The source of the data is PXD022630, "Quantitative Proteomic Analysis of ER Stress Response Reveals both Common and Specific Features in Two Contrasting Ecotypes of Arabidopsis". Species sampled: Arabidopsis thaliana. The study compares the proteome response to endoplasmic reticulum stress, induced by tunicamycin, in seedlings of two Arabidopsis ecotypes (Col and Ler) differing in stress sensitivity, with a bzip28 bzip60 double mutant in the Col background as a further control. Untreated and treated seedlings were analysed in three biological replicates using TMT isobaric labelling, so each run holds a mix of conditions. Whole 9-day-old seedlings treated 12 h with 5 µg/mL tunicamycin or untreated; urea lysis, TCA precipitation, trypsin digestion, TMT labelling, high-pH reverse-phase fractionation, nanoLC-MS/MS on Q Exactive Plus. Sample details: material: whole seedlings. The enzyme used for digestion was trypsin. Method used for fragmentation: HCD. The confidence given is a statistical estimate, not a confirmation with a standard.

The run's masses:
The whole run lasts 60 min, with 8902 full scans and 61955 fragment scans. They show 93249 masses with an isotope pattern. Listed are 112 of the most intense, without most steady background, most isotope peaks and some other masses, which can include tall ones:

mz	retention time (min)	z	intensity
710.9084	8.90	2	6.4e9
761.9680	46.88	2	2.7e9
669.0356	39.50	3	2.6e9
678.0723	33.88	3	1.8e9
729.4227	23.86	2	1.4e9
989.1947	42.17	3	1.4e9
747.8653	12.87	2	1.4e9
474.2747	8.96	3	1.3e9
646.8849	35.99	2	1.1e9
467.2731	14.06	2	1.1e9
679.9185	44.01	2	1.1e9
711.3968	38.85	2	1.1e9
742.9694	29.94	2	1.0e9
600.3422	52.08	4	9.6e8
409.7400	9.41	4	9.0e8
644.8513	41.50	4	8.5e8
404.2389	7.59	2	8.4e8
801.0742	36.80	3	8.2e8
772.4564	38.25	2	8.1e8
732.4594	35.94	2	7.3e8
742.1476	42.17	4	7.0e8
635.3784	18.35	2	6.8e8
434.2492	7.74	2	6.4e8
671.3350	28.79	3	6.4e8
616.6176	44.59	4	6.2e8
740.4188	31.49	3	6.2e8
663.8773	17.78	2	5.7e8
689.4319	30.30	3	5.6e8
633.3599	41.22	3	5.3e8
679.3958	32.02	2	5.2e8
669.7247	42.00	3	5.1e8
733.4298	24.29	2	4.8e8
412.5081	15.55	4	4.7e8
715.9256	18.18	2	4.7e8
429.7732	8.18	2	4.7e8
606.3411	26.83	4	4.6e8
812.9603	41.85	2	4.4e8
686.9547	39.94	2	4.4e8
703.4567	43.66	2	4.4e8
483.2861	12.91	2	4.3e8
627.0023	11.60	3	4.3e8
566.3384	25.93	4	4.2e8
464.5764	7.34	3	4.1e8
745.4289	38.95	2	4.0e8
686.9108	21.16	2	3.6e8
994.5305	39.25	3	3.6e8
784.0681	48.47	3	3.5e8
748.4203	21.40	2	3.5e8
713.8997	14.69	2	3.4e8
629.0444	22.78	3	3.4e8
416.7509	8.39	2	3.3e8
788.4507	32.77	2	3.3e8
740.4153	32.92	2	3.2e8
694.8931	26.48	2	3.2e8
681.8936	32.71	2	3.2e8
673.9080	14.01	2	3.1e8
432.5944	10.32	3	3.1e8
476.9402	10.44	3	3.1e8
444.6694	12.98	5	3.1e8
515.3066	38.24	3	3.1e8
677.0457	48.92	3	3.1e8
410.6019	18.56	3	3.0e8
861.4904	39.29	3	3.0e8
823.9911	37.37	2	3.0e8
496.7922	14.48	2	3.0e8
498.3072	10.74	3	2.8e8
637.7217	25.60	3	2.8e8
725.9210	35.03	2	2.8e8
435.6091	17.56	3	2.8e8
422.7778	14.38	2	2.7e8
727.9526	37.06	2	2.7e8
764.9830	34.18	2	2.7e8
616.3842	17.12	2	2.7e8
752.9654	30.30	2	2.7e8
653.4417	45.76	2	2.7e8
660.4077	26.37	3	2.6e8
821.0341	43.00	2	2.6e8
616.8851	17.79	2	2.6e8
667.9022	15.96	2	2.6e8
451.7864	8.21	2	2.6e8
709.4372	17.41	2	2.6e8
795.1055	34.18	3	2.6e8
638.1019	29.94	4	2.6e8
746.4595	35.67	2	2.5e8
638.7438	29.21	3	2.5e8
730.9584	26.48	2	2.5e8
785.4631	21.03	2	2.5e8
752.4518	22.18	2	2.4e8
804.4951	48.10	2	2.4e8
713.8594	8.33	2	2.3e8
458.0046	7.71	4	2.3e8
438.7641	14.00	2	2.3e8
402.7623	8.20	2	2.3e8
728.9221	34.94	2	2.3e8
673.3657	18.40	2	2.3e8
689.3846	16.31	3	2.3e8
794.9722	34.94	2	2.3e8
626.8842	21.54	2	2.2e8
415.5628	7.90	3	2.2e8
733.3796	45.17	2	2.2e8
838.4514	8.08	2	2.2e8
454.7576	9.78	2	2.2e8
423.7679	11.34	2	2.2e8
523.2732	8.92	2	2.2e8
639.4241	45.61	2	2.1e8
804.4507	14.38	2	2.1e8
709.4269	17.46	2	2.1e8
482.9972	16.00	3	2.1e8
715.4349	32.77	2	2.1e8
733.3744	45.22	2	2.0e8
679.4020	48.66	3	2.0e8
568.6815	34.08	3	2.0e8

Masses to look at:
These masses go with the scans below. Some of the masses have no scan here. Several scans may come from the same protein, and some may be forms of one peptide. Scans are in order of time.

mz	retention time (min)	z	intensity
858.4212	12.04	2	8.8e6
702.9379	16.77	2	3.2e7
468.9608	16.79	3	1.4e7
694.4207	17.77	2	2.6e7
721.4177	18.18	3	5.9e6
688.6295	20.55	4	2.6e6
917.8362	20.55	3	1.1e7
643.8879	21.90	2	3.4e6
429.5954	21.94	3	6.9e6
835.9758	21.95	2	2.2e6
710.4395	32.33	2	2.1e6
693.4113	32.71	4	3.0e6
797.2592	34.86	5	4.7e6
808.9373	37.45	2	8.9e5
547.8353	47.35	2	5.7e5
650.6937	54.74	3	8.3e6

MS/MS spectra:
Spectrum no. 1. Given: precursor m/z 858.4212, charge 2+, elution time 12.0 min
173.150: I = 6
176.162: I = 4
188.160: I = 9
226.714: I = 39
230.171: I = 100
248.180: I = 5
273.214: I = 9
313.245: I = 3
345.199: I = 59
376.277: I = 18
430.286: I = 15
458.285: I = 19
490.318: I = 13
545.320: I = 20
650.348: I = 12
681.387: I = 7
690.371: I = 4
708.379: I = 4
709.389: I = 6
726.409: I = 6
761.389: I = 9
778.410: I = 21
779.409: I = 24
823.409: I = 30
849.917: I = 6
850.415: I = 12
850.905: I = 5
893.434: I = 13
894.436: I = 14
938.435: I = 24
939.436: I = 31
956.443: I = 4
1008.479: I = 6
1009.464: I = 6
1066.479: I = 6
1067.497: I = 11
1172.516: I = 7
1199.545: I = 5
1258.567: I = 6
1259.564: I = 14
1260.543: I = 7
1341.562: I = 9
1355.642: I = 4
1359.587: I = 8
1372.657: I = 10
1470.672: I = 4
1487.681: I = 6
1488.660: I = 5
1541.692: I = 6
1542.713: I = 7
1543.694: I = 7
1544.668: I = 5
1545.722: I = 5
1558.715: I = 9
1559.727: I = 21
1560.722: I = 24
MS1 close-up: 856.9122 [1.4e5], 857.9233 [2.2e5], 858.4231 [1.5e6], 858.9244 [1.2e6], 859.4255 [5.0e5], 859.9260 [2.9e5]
Match: (tmt)-DLSYDDQC(cam)NK(tmt)
Estimated confidence: fairly high
Labelled peaks:
230.17 → cleaved tag
345.20 → b1
376.28 → y1
430.29 → a2
458.29 → b2
490.32 → y2
545.32 → b3
650.35 → y3
690.37 → b4-H2O
708.38 → b4
761.39 → y4-NH3
778.41 → y4
823.41 → b5
849.92 → prec-NH3 2+
893.43 → y5
894.44 → y5 13C
938.44 → b6
1008.48 → y6
1066.48 → b7
1258.57 → y8

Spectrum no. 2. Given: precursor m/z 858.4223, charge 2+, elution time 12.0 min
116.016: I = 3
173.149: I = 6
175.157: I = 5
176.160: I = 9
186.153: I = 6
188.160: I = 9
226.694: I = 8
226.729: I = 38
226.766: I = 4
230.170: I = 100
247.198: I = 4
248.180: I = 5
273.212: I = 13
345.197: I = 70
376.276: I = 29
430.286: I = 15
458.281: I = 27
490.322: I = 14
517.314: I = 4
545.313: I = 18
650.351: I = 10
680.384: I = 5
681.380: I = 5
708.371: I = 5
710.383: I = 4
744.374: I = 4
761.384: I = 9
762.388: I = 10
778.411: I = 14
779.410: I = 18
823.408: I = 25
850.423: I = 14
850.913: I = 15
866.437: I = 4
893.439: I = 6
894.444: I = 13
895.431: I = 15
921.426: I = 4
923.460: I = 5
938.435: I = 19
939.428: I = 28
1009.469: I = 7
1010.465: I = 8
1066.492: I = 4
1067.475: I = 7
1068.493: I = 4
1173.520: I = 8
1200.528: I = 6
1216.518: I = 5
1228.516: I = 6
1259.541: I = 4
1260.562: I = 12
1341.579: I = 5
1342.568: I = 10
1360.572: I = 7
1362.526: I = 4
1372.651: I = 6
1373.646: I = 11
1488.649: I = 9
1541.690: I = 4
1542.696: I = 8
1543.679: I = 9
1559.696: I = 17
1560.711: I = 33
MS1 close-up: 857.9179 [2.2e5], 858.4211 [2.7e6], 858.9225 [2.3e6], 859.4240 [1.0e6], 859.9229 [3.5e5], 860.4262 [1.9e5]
The same precursor as scan 1 and at about the same time. The peaks in common include that scan's b5, b6, b7, y1, y2, y3, y4 and y5.
Match: (tmt)-DLSYDDQC(cam)NK(tmt)
Estimated confidence: fairly high
Labelled peaks:
230.17 → cleaved tag
345.20 → b1
376.28 → y1
430.29 → a2
458.28 → b2
490.32 → y2
517.31 → a3
545.31 → b3
650.35 → y3
680.38 → a4
708.37 → b4
761.38 → y4-NH3
778.41 → y4
823.41 → b5
893.44 → y5
938.44 → b6
1066.49 → b7

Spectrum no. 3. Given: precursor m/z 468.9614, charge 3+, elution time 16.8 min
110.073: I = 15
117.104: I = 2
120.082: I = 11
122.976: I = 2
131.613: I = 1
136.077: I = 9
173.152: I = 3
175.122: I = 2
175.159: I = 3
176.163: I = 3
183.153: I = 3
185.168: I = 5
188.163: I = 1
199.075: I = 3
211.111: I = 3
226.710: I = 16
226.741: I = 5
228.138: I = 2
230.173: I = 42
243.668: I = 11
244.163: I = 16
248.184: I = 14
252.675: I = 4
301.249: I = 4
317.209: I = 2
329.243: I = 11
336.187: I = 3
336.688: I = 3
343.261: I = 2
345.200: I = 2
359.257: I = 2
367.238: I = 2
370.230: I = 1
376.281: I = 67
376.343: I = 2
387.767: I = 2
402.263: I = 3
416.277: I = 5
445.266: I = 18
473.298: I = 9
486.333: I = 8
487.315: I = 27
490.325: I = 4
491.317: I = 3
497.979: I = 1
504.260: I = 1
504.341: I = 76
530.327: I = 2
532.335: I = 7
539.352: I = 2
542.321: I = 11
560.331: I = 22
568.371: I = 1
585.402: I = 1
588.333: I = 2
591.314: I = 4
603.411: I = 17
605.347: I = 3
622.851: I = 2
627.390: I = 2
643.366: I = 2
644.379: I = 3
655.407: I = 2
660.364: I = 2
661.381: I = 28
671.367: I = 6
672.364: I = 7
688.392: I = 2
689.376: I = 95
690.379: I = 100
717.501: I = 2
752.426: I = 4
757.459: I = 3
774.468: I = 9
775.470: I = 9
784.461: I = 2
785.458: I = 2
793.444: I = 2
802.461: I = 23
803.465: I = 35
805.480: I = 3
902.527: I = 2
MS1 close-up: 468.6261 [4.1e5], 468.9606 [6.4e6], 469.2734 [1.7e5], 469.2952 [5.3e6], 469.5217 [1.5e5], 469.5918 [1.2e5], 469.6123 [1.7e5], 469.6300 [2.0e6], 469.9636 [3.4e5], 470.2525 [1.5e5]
Match: (tmt)-VSGSELVQK(tmt)
Estimated confidence: high
Labelled peaks:
228.14 → int(VQ)
230.17 → cleaved tag
244.16 → y2-NH3 2+
252.68 → y2 2+
301.25 → a1
329.24 → b1
359.26 → y1-NH3
376.28 → y1
416.28 → b2
473.30 → b3
486.33 → y2-H2O
487.32 → y2-NH3
504.34 → y2
532.34 → a4
542.32 → b4-H2O
560.33 → b4
585.40 → y3-H2O
603.41 → y3
661.38 → a5
671.37 → b5-H2O
689.38 → b5
774.47 → a6
802.46 → b6

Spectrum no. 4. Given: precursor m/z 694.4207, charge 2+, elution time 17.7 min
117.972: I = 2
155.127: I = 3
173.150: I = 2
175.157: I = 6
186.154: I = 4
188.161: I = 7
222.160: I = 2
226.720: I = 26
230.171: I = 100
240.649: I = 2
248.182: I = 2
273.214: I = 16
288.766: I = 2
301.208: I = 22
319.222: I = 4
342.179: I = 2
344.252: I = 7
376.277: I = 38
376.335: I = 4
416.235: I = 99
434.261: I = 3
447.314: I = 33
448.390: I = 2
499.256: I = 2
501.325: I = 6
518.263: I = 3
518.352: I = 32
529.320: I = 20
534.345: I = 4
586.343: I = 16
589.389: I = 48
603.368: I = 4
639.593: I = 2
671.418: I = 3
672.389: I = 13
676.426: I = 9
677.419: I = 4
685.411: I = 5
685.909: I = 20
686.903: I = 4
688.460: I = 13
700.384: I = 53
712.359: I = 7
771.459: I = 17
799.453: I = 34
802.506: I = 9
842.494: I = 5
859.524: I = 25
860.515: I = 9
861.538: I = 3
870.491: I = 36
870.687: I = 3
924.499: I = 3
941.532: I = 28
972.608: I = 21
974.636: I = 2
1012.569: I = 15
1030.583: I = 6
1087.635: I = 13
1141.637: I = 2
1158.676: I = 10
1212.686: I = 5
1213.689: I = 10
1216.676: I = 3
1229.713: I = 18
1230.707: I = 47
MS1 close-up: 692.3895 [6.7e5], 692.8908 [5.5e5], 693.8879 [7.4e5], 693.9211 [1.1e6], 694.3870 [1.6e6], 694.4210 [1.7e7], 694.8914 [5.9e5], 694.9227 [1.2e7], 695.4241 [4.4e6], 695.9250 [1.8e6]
Match: (tmt)-ADLGNVAAAK(tmt)
Estimated confidence: fairly high
Labelled peaks:
230.17 → cleaved tag
273.21 → a1
301.21 → b1
342.18 → int(GNVA)
376.28 → y1
416.24 → b2
447.31 → y2
501.33 → a3
518.35 → y3
529.32 → b3
586.34 → b4
589.39 → y4
672.39 → a5
685.41 → prec-H2O 2+
685.91 → prec-NH3 2+
688.46 → y5
700.38 → b5
771.46 → a6
799.45 → b6
802.51 → y6
842.49 → y7-NH3
859.52 → y7
860.52 → y7 13C
870.49 → b7
924.50 → b8-NH3
941.53 → b8
972.61 → y8
1012.57 → b9
1087.64 → y9

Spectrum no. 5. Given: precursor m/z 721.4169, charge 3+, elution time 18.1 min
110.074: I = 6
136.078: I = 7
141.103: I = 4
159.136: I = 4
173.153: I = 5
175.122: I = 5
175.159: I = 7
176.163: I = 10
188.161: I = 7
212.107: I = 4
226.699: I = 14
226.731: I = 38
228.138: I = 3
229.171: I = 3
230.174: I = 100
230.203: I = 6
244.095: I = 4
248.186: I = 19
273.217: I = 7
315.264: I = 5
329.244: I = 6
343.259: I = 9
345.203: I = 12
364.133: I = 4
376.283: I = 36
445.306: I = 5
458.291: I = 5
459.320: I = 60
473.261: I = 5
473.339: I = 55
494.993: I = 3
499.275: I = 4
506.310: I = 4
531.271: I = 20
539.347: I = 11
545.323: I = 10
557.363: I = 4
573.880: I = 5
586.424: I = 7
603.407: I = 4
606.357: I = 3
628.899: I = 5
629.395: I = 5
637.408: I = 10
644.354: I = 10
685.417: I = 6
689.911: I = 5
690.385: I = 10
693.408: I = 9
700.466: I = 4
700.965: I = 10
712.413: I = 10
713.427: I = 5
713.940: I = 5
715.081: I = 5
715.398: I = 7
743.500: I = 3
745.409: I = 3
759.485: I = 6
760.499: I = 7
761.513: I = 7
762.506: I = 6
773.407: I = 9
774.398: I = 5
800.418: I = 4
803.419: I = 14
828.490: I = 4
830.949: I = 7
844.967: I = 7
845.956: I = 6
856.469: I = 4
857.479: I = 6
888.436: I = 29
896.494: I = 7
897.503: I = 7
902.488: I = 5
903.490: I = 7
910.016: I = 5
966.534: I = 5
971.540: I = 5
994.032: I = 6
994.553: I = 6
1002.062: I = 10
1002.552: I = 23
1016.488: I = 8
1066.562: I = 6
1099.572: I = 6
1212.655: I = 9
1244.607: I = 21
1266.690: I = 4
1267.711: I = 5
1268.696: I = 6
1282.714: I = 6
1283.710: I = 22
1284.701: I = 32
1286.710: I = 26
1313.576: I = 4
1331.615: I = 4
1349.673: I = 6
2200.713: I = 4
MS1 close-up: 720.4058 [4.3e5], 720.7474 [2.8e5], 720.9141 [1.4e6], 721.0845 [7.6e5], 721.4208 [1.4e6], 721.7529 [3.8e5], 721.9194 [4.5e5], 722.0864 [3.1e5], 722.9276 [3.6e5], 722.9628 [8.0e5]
Match: (tmt)-DGEIEDQLDSK(tmt)PK(tmt) via the M+1 peak
Estimated confidence: high
Labelled peaks:
230.17 → cleaved tag
345.20 → b1
376.28 → y1
459.32 → y4 2+
473.34 → y2
531.27 → b3
606.36 → y12 3+
628.90 → y7-NH3 2+
629.40 → y7-NH3 2+ 13C
637.41 → y7 2+
644.35 → b4
715.08 → prec-H2O 3+
715.40 → prec-NH3 3+
745.41 → a5
773.41 → b5
774.40 → b5 13C
844.97 → b11 2+
888.44 → b6
1016.49 → b7
1244.61 → b9

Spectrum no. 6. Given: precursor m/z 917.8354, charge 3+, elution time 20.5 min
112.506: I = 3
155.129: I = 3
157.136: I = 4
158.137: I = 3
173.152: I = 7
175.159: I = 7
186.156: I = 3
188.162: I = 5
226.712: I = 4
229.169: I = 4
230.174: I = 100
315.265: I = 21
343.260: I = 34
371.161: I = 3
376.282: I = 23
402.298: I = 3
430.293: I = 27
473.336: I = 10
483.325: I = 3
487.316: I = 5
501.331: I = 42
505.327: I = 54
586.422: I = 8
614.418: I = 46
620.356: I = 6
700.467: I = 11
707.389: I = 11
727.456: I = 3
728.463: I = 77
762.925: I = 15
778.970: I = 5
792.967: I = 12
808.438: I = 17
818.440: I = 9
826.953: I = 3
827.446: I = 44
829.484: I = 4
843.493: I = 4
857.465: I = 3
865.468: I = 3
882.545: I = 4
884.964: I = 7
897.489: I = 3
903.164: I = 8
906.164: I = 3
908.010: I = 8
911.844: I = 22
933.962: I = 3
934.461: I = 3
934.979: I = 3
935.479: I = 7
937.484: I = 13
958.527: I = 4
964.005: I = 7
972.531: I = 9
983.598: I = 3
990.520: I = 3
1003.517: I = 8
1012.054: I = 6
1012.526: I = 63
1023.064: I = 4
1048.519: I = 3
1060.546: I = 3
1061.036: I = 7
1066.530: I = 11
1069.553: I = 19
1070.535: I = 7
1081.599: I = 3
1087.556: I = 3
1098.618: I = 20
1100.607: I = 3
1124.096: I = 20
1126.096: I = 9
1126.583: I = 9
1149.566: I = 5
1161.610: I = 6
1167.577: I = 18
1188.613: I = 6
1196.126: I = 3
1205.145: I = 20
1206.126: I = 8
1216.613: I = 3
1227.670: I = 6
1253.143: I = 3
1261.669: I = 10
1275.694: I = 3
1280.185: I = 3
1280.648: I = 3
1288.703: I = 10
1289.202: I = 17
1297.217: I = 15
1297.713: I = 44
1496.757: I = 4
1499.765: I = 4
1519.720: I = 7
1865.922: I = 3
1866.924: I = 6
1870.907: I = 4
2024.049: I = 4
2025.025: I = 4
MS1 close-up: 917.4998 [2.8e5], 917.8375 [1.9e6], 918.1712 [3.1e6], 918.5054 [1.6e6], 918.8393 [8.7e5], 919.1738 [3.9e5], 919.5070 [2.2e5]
Match: (tmt)-LSALNPGTDEK(tmt)TEETSDEK(tmt)
Estimated confidence: high
Labelled peaks:
230.17 → cleaved tag
315.27 → a1
343.26 → b1
371.16 → int(PGTD)
376.28 → y1
402.30 → a2
430.29 → b2
473.34 → a3
483.33 → b3-H2O
487.32 → y2-H2O
501.33 → b3
505.33 → y2
586.42 → a4
614.42 → b4
620.36 → y3
700.47 → a5
707.39 → y4
728.46 → b5
762.93 → y9 2+
792.97 → b11 2+
808.44 → y5
818.44 → y10-H2O 2+
827.45 → y10 2+
843.49 → b12 2+
857.47 → int(PGTDEK(tmt))
882.55 → b7
884.96 → y11 2+
908.01 → b13 2+
935.48 → y12 2+
937.48 → y6
964.01 → y13 2+
972.53 → b14 2+
983.60 → b8
1003.52 → y14-H2O 2+
1012.53 → y14 2+
1023.06 → b15 2+
1048.52 → y7-H2O
1060.55 → y15-H2O 2+
1061.04 → y15-NH3 2+
1066.53 → y7
1069.55 → y15 2+
1081.60 → b9-NH3
1098.62 → b9
1124.10 → b17 2+
1126.10 → y16 2+
1126.58 → y16 2+ 13C
1149.57 → y8-H2O
1161.61 → y17 2+
1167.58 → y8
1188.61 → b18 2+
1196.13 → y18-H2O 2+
1227.67 → b10
2024.05 → y14
2025.03 → y14 13C

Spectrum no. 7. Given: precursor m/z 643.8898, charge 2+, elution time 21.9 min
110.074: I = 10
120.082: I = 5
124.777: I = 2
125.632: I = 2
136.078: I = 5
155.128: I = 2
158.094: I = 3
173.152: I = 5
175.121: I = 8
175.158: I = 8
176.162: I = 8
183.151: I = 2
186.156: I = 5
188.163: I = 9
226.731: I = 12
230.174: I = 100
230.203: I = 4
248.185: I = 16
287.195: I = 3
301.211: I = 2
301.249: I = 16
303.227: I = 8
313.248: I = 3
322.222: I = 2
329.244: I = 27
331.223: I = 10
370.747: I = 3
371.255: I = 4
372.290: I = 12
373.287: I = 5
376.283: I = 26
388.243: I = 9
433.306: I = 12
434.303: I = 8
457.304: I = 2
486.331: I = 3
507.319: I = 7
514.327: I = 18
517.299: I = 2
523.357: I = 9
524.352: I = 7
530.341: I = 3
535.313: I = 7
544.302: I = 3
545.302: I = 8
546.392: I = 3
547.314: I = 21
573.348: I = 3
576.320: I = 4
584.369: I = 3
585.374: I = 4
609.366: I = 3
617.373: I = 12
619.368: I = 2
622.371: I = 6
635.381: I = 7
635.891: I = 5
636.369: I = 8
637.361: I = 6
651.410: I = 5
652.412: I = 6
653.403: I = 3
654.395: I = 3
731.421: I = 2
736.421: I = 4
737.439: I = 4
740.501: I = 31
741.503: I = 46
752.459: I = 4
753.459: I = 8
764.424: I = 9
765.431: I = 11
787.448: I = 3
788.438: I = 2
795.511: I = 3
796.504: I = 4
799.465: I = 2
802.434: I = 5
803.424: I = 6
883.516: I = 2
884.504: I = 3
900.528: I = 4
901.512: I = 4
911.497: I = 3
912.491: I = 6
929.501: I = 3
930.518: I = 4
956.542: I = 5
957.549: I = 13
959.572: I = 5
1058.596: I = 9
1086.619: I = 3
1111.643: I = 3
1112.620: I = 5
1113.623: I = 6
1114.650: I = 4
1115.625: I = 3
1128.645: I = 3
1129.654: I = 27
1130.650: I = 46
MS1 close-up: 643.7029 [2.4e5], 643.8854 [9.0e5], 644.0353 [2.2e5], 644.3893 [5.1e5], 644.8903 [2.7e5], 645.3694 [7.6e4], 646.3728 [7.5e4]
Match: (tmt)-TGFTQFK(tmt)
Estimated confidence: fairly high
Labelled peaks:
120.08 → imm(F)
230.17 → cleaved tag
303.23 → a1
331.22 → b1
376.28 → y1
388.24 → b2
507.32 → a3
517.30 → b3-H2O
523.36 → y2
535.31 → b3
635.38 → prec-NH3 2+
635.89 → prec-NH3 2+ 13C
636.37 → b4
637.36 → b4 13C
651.41 → y3
736.42 → a5
752.46 → y4
764.42 → b5
911.50 → b6
956.54 → y6

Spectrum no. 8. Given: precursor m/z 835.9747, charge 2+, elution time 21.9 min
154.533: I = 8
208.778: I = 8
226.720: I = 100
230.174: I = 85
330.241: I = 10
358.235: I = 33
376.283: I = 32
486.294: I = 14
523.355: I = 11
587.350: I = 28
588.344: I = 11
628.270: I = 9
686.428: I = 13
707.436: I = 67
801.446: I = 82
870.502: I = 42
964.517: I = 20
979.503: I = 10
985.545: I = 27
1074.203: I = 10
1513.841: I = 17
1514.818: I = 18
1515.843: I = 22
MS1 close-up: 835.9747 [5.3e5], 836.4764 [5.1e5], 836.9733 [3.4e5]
Match: (tmt)-QQTVDYPSFK(tmt)
Estimated confidence: high
Labelled peaks:
230.17 → cleaved tag
330.24 → a1
358.24 → b1
376.28 → y1
486.29 → b2
523.36 → y2
587.35 → b3
588.34 → b3 13C
686.43 → b4
707.44 → y4
801.45 → b5
870.50 → y5
964.52 → b6
985.55 → y6

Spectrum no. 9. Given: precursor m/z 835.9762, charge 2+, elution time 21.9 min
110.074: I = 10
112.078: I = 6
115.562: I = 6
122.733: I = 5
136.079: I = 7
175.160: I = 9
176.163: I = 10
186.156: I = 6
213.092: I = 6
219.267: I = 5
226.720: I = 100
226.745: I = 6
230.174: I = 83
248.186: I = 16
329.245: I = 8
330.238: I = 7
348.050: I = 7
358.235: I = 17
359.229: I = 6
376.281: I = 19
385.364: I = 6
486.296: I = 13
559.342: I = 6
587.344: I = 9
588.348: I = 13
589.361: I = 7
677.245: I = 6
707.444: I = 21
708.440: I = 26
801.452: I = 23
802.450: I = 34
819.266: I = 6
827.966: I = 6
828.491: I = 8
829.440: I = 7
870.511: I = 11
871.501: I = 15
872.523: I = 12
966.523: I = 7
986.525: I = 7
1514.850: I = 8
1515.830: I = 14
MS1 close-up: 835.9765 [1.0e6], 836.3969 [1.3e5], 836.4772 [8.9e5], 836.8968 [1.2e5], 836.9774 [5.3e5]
Same precursor as scan 8 and at about the same time. Recurring here: that scan's b1, b2, b3, b5, y1, y4 and y5.
Match: (tmt)-QQTVDYPSFK(tmt)
Estimated confidence: high
Labelled peaks:
136.08 → imm(Y)
230.17 → cleaved tag
330.24 → a1
358.24 → b1
376.28 → y1
486.30 → b2
559.34 → a3
587.34 → b3
707.44 → y4
801.45 → b5
870.51 → y5

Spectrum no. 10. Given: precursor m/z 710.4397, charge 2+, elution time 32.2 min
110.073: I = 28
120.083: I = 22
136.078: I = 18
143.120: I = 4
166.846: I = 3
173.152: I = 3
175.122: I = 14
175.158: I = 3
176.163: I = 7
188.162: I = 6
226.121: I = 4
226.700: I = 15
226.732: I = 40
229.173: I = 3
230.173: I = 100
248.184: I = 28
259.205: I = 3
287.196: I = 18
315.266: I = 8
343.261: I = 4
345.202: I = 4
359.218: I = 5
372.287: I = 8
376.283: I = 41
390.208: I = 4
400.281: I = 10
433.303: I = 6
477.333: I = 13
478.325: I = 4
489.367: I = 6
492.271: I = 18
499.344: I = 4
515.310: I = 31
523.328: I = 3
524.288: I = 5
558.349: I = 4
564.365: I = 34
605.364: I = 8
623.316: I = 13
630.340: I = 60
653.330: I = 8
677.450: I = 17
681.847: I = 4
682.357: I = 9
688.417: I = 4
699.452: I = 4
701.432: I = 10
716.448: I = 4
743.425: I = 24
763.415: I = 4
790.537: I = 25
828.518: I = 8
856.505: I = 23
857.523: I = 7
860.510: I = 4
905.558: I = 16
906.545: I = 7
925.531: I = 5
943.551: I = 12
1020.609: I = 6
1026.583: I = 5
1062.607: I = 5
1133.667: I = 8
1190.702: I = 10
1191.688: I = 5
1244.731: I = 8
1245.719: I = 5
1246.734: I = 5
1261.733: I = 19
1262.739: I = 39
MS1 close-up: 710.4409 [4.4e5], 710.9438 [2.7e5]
Match: (tmt)-GLN(deam)DLLSTK(tmt)
Estimated confidence: high
Labelled peaks:
230.17 → cleaved tag
259.21 → a1
287.20 → b1
372.29 → a2
376.28 → y1
400.28 → b2
477.33 → y2
515.31 → b3
564.37 → y3
630.34 → b4
677.45 → y4
701.43 → prec-H2O 2+
743.43 → b5
790.54 → y5
828.52 → a6
856.51 → b6
905.56 → y6
925.53 → b7-H2O
943.55 → b7
1020.61 → y7
1026.58 → b8-H2O
1133.67 → y8

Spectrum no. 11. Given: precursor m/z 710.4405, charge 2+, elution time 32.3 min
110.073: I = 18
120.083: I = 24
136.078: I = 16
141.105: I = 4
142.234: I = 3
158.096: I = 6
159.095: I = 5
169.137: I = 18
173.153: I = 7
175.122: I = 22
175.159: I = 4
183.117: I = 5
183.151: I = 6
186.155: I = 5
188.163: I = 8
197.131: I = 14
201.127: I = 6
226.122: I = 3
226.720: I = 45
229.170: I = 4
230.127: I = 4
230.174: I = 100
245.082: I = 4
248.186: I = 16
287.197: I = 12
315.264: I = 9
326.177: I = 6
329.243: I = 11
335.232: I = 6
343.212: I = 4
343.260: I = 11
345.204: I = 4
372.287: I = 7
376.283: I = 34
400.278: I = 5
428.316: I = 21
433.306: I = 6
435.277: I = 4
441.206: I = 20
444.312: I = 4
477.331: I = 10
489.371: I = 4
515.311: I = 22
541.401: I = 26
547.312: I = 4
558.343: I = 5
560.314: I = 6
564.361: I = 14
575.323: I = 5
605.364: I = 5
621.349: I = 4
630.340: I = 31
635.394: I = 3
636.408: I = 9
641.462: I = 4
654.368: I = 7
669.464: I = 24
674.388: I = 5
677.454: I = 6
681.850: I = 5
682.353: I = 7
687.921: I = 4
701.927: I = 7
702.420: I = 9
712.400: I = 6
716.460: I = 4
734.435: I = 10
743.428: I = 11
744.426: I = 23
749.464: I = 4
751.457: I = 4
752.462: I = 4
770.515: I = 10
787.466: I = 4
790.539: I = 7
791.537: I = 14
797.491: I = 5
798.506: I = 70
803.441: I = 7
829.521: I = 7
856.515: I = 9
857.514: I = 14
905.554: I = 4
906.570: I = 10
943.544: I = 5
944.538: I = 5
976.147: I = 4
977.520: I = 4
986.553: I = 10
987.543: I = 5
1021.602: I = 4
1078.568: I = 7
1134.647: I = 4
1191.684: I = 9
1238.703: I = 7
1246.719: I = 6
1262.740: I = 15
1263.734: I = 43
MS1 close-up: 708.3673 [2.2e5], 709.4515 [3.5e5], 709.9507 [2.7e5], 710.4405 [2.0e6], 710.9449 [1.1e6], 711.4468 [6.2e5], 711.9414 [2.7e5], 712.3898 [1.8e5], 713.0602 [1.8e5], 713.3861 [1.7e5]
The same precursor as scan 10 and at about the same time. Recurring here: scan 10's b6, b7, y1, y2, y3, y4, y5 and y6.
Match: (tmt)-GLN(deam)DLLSTK(tmt)
Estimated confidence: high
Labelled peaks:
230.17 → cleaved tag
287.20 → b1
372.29 → a2
376.28 → y1
400.28 → b2
477.33 → y2
515.31 → b3
558.34 → y8-H2O 2+
564.36 → y3
630.34 → b4
677.45 → y4
701.93 → prec-NH3 2+
702.42 → prec-NH3 2+ 13C
743.43 → b5
790.54 → y5
856.52 → b6
905.55 → y6
943.54 → b7
944.54 → b7 13C

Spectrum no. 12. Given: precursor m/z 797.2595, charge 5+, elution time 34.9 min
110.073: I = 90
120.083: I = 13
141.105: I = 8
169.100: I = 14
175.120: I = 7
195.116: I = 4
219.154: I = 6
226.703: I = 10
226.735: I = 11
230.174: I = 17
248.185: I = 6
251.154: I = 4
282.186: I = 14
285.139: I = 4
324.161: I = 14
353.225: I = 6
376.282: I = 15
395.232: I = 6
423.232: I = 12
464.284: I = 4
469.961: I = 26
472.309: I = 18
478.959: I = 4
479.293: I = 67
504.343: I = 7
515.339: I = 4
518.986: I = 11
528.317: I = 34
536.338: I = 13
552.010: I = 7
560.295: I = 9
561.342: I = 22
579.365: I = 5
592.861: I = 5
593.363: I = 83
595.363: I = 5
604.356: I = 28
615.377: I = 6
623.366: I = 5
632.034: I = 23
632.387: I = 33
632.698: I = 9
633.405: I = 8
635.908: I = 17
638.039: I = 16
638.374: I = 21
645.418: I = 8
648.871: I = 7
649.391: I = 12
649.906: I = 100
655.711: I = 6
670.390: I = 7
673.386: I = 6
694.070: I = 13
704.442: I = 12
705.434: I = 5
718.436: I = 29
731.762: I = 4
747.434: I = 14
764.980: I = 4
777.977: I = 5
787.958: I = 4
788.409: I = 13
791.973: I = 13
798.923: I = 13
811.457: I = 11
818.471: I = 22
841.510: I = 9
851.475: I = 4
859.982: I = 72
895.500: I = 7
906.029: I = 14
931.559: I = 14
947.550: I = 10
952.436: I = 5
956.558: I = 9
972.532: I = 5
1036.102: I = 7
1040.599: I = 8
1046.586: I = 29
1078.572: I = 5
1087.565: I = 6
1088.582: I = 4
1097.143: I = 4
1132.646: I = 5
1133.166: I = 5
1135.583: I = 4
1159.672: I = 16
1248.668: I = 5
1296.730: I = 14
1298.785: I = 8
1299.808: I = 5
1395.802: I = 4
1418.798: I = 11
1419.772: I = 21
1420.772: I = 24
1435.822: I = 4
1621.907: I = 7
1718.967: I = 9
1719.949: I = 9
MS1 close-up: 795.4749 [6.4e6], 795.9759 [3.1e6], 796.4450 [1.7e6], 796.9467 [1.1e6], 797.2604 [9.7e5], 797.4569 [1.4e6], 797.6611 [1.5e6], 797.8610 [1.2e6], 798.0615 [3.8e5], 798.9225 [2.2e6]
Match: (tmt)-K(tmt)LAGDQNLHFVETPALAPPEVHIDIADQQK(tmt)
Estimated confidence: high
Labelled peaks:
110.07 → imm(H)
120.08 → imm(F)
141.11 → int(PA-CO)
169.10 → int(PA)
195.12 → int(PP)
230.17 → cleaved tag
251.15 → int(LH)
282.19 → int(PAL)
285.14 → int(HF)
324.16 → int(PPE)
353.23 → int(PALA)
376.28 → y1
423.23 → int(PPEV)
472.31 → b5 2+
479.29 → b9 3+
504.34 → y2
528.32 → b10 3+
536.34 → b6 2+
560.30 → int(PPEVH)
561.34 → b11 3+
593.36 → b7 2+
604.36 → b12 3+
615.38 → y3-NH3
638.04 → b13 3+
638.37 → b13 3+ 13C
648.87 → y9 2+
649.91 → b8 2+
670.39 → b14 3+
673.39 → int(PPEVHI)
694.07 → b15 3+
718.44 → b9 2+
731.76 → b16 3+
747.43 → y4
791.97 → b10 2+
811.46 → y12 2+
818.47 → y5
841.51 → b11 2+
851.48 → y13-NH3 2+
859.98 → y13 2+
895.50 → y14 2+
906.03 → b12 2+
931.56 → y6
947.55 → b13-H2O 2+
956.56 → b13 2+
1040.60 → b15 2+
1046.59 → y7
1097.14 → b16 2+
1159.67 → y8
1296.73 → y9
1395.80 → y10
1621.91 → y12
1718.97 → y13
1719.95 → y13 13C

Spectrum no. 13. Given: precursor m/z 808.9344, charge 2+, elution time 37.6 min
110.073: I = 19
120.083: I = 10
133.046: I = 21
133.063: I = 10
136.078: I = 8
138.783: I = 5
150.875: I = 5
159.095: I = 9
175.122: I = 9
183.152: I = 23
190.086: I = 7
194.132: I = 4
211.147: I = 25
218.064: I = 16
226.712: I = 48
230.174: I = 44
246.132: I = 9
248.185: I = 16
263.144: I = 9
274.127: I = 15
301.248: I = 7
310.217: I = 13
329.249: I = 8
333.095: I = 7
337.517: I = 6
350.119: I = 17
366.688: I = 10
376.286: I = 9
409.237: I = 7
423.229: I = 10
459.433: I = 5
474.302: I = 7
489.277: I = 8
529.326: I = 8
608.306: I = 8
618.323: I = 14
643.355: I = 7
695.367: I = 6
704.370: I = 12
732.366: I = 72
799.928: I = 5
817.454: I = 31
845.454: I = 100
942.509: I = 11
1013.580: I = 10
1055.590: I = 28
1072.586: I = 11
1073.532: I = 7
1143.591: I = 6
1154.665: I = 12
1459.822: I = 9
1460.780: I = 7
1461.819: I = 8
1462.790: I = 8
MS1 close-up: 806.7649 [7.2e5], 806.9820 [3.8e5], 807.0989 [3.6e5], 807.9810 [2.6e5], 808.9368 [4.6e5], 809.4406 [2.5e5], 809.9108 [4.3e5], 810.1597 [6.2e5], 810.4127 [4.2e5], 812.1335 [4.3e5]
Match: (tmt)-VC(cam)ENIPIVLC(cam)GN
Estimated confidence: high
Labelled peaks:
133.05 → imm(C(cam))
133.06 → y1
190.09 → y2
230.17 → cleaved tag
301.25 → a1
310.22 → int(PIV)
329.25 → b1
333.10 → y3-NH3
350.12 → y3
489.28 → b2
618.32 → b3
704.37 → a4
732.37 → b4
799.93 → prec-H2O 2+
817.45 → a5
845.45 → b5
942.51 → b6
1055.59 → b7
1154.67 → b8

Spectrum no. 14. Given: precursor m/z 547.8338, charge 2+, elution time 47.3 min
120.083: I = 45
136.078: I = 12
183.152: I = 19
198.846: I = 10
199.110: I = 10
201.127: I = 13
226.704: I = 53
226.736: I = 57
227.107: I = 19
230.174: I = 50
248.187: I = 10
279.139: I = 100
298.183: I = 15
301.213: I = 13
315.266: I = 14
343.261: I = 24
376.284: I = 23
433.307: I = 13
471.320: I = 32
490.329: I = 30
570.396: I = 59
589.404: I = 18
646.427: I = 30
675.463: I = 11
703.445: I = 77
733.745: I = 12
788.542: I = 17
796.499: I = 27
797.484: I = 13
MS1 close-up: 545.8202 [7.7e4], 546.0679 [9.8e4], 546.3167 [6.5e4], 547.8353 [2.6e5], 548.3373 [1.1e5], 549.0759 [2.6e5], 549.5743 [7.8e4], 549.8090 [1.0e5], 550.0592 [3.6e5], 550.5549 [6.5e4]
Match: (tmt)-IFVGGLPY
Estimated confidence: high
Labelled peaks:
120.08 → imm(F)
136.08 → imm(Y)
230.17 → cleaved tag
279.14 → y2
315.27 → a1
343.26 → b1
490.33 → b2
589.40 → b3
646.43 → b4
703.45 → b5

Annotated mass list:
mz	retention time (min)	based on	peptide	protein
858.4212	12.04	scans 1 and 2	(tmt)-DLSYDDQC(cam)NK(tmt)	BCA4
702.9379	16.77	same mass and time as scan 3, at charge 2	(tmt)-VSGSELVQK(tmt)	hypothetical protein (A0A7G2FBV7) (or a close relative)
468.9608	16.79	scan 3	(tmt)-VSGSELVQK(tmt)	hypothetical protein (A0A7G2FBV7) (or a close relative)
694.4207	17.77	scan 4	(tmt)-ADLGNVAAAK(tmt)	BCA4
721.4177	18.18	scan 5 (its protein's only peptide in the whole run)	(tmt)-DGEIEDQLDSK(tmt)PK(tmt) via the M+1 peak	U2AF65A (rests on one peptide)
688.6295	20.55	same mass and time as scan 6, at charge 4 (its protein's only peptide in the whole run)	(tmt)-LSALNPGTDEK(tmt)TEETSDEK(tmt)	Uncharacterized protein (A0A178WC16) (rests on one peptide)
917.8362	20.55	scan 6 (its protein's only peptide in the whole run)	(tmt)-LSALNPGTDEK(tmt)TEETSDEK(tmt)	Uncharacterized protein (A0A178WC16) (rests on one peptide)
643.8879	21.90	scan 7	(tmt)-TGFTQFK(tmt)	BCA4
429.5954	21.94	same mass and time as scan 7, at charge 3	(tmt)-TGFTQFK(tmt)	BCA4
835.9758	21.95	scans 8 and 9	(tmt)-QQTVDYPSFK(tmt)	hypothetical protein (A0A7G2FBV7) (or a close relative)
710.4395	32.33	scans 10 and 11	(tmt)-GLN(deam)DLLSTK(tmt)	BCA4
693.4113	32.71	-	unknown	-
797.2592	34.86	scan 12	(tmt)-K(tmt)LAGDQNLHFVETPALAPPEVHIDIADQQK(tmt)	hypothetical protein (A0A7G2FBV7)
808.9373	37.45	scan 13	(tmt)-VC(cam)ENIPIVLC(cam)GN	hypothetical protein (A0A7G2FBV7) (or a close relative)
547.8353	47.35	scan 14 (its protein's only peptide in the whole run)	(tmt)-IFVGGLPY	U2AF65A (or a close relative) (rests on one peptide)
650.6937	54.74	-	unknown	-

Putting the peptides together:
- Scans 1, 2, 4, 7, 10 and 11: 4 peptides of Beta carbonic anhydrase 4 (BCA4, Q94CE4). These scans cover residues 34-52, 76-82 and 213-222 of its 280 residues.
- Scans 3, 8, 9, 12 and 13: 4 peptides of hypothetical protein (AT9943_LOCUS19623, A0A7G2FBV7). These scans cover residues 205-213, 405-414, 513-524 and 569-598 of its 620 residues. 3 of the peptides could also come from a close relative.
- Scans 5 and 14: 2 peptides of Splicing factor U2af large subunit A (U2AF65A, O23212). These scans cover residues 26-38 and 361-368 of its 573 residues. 1 of the peptides could also come from a close relative.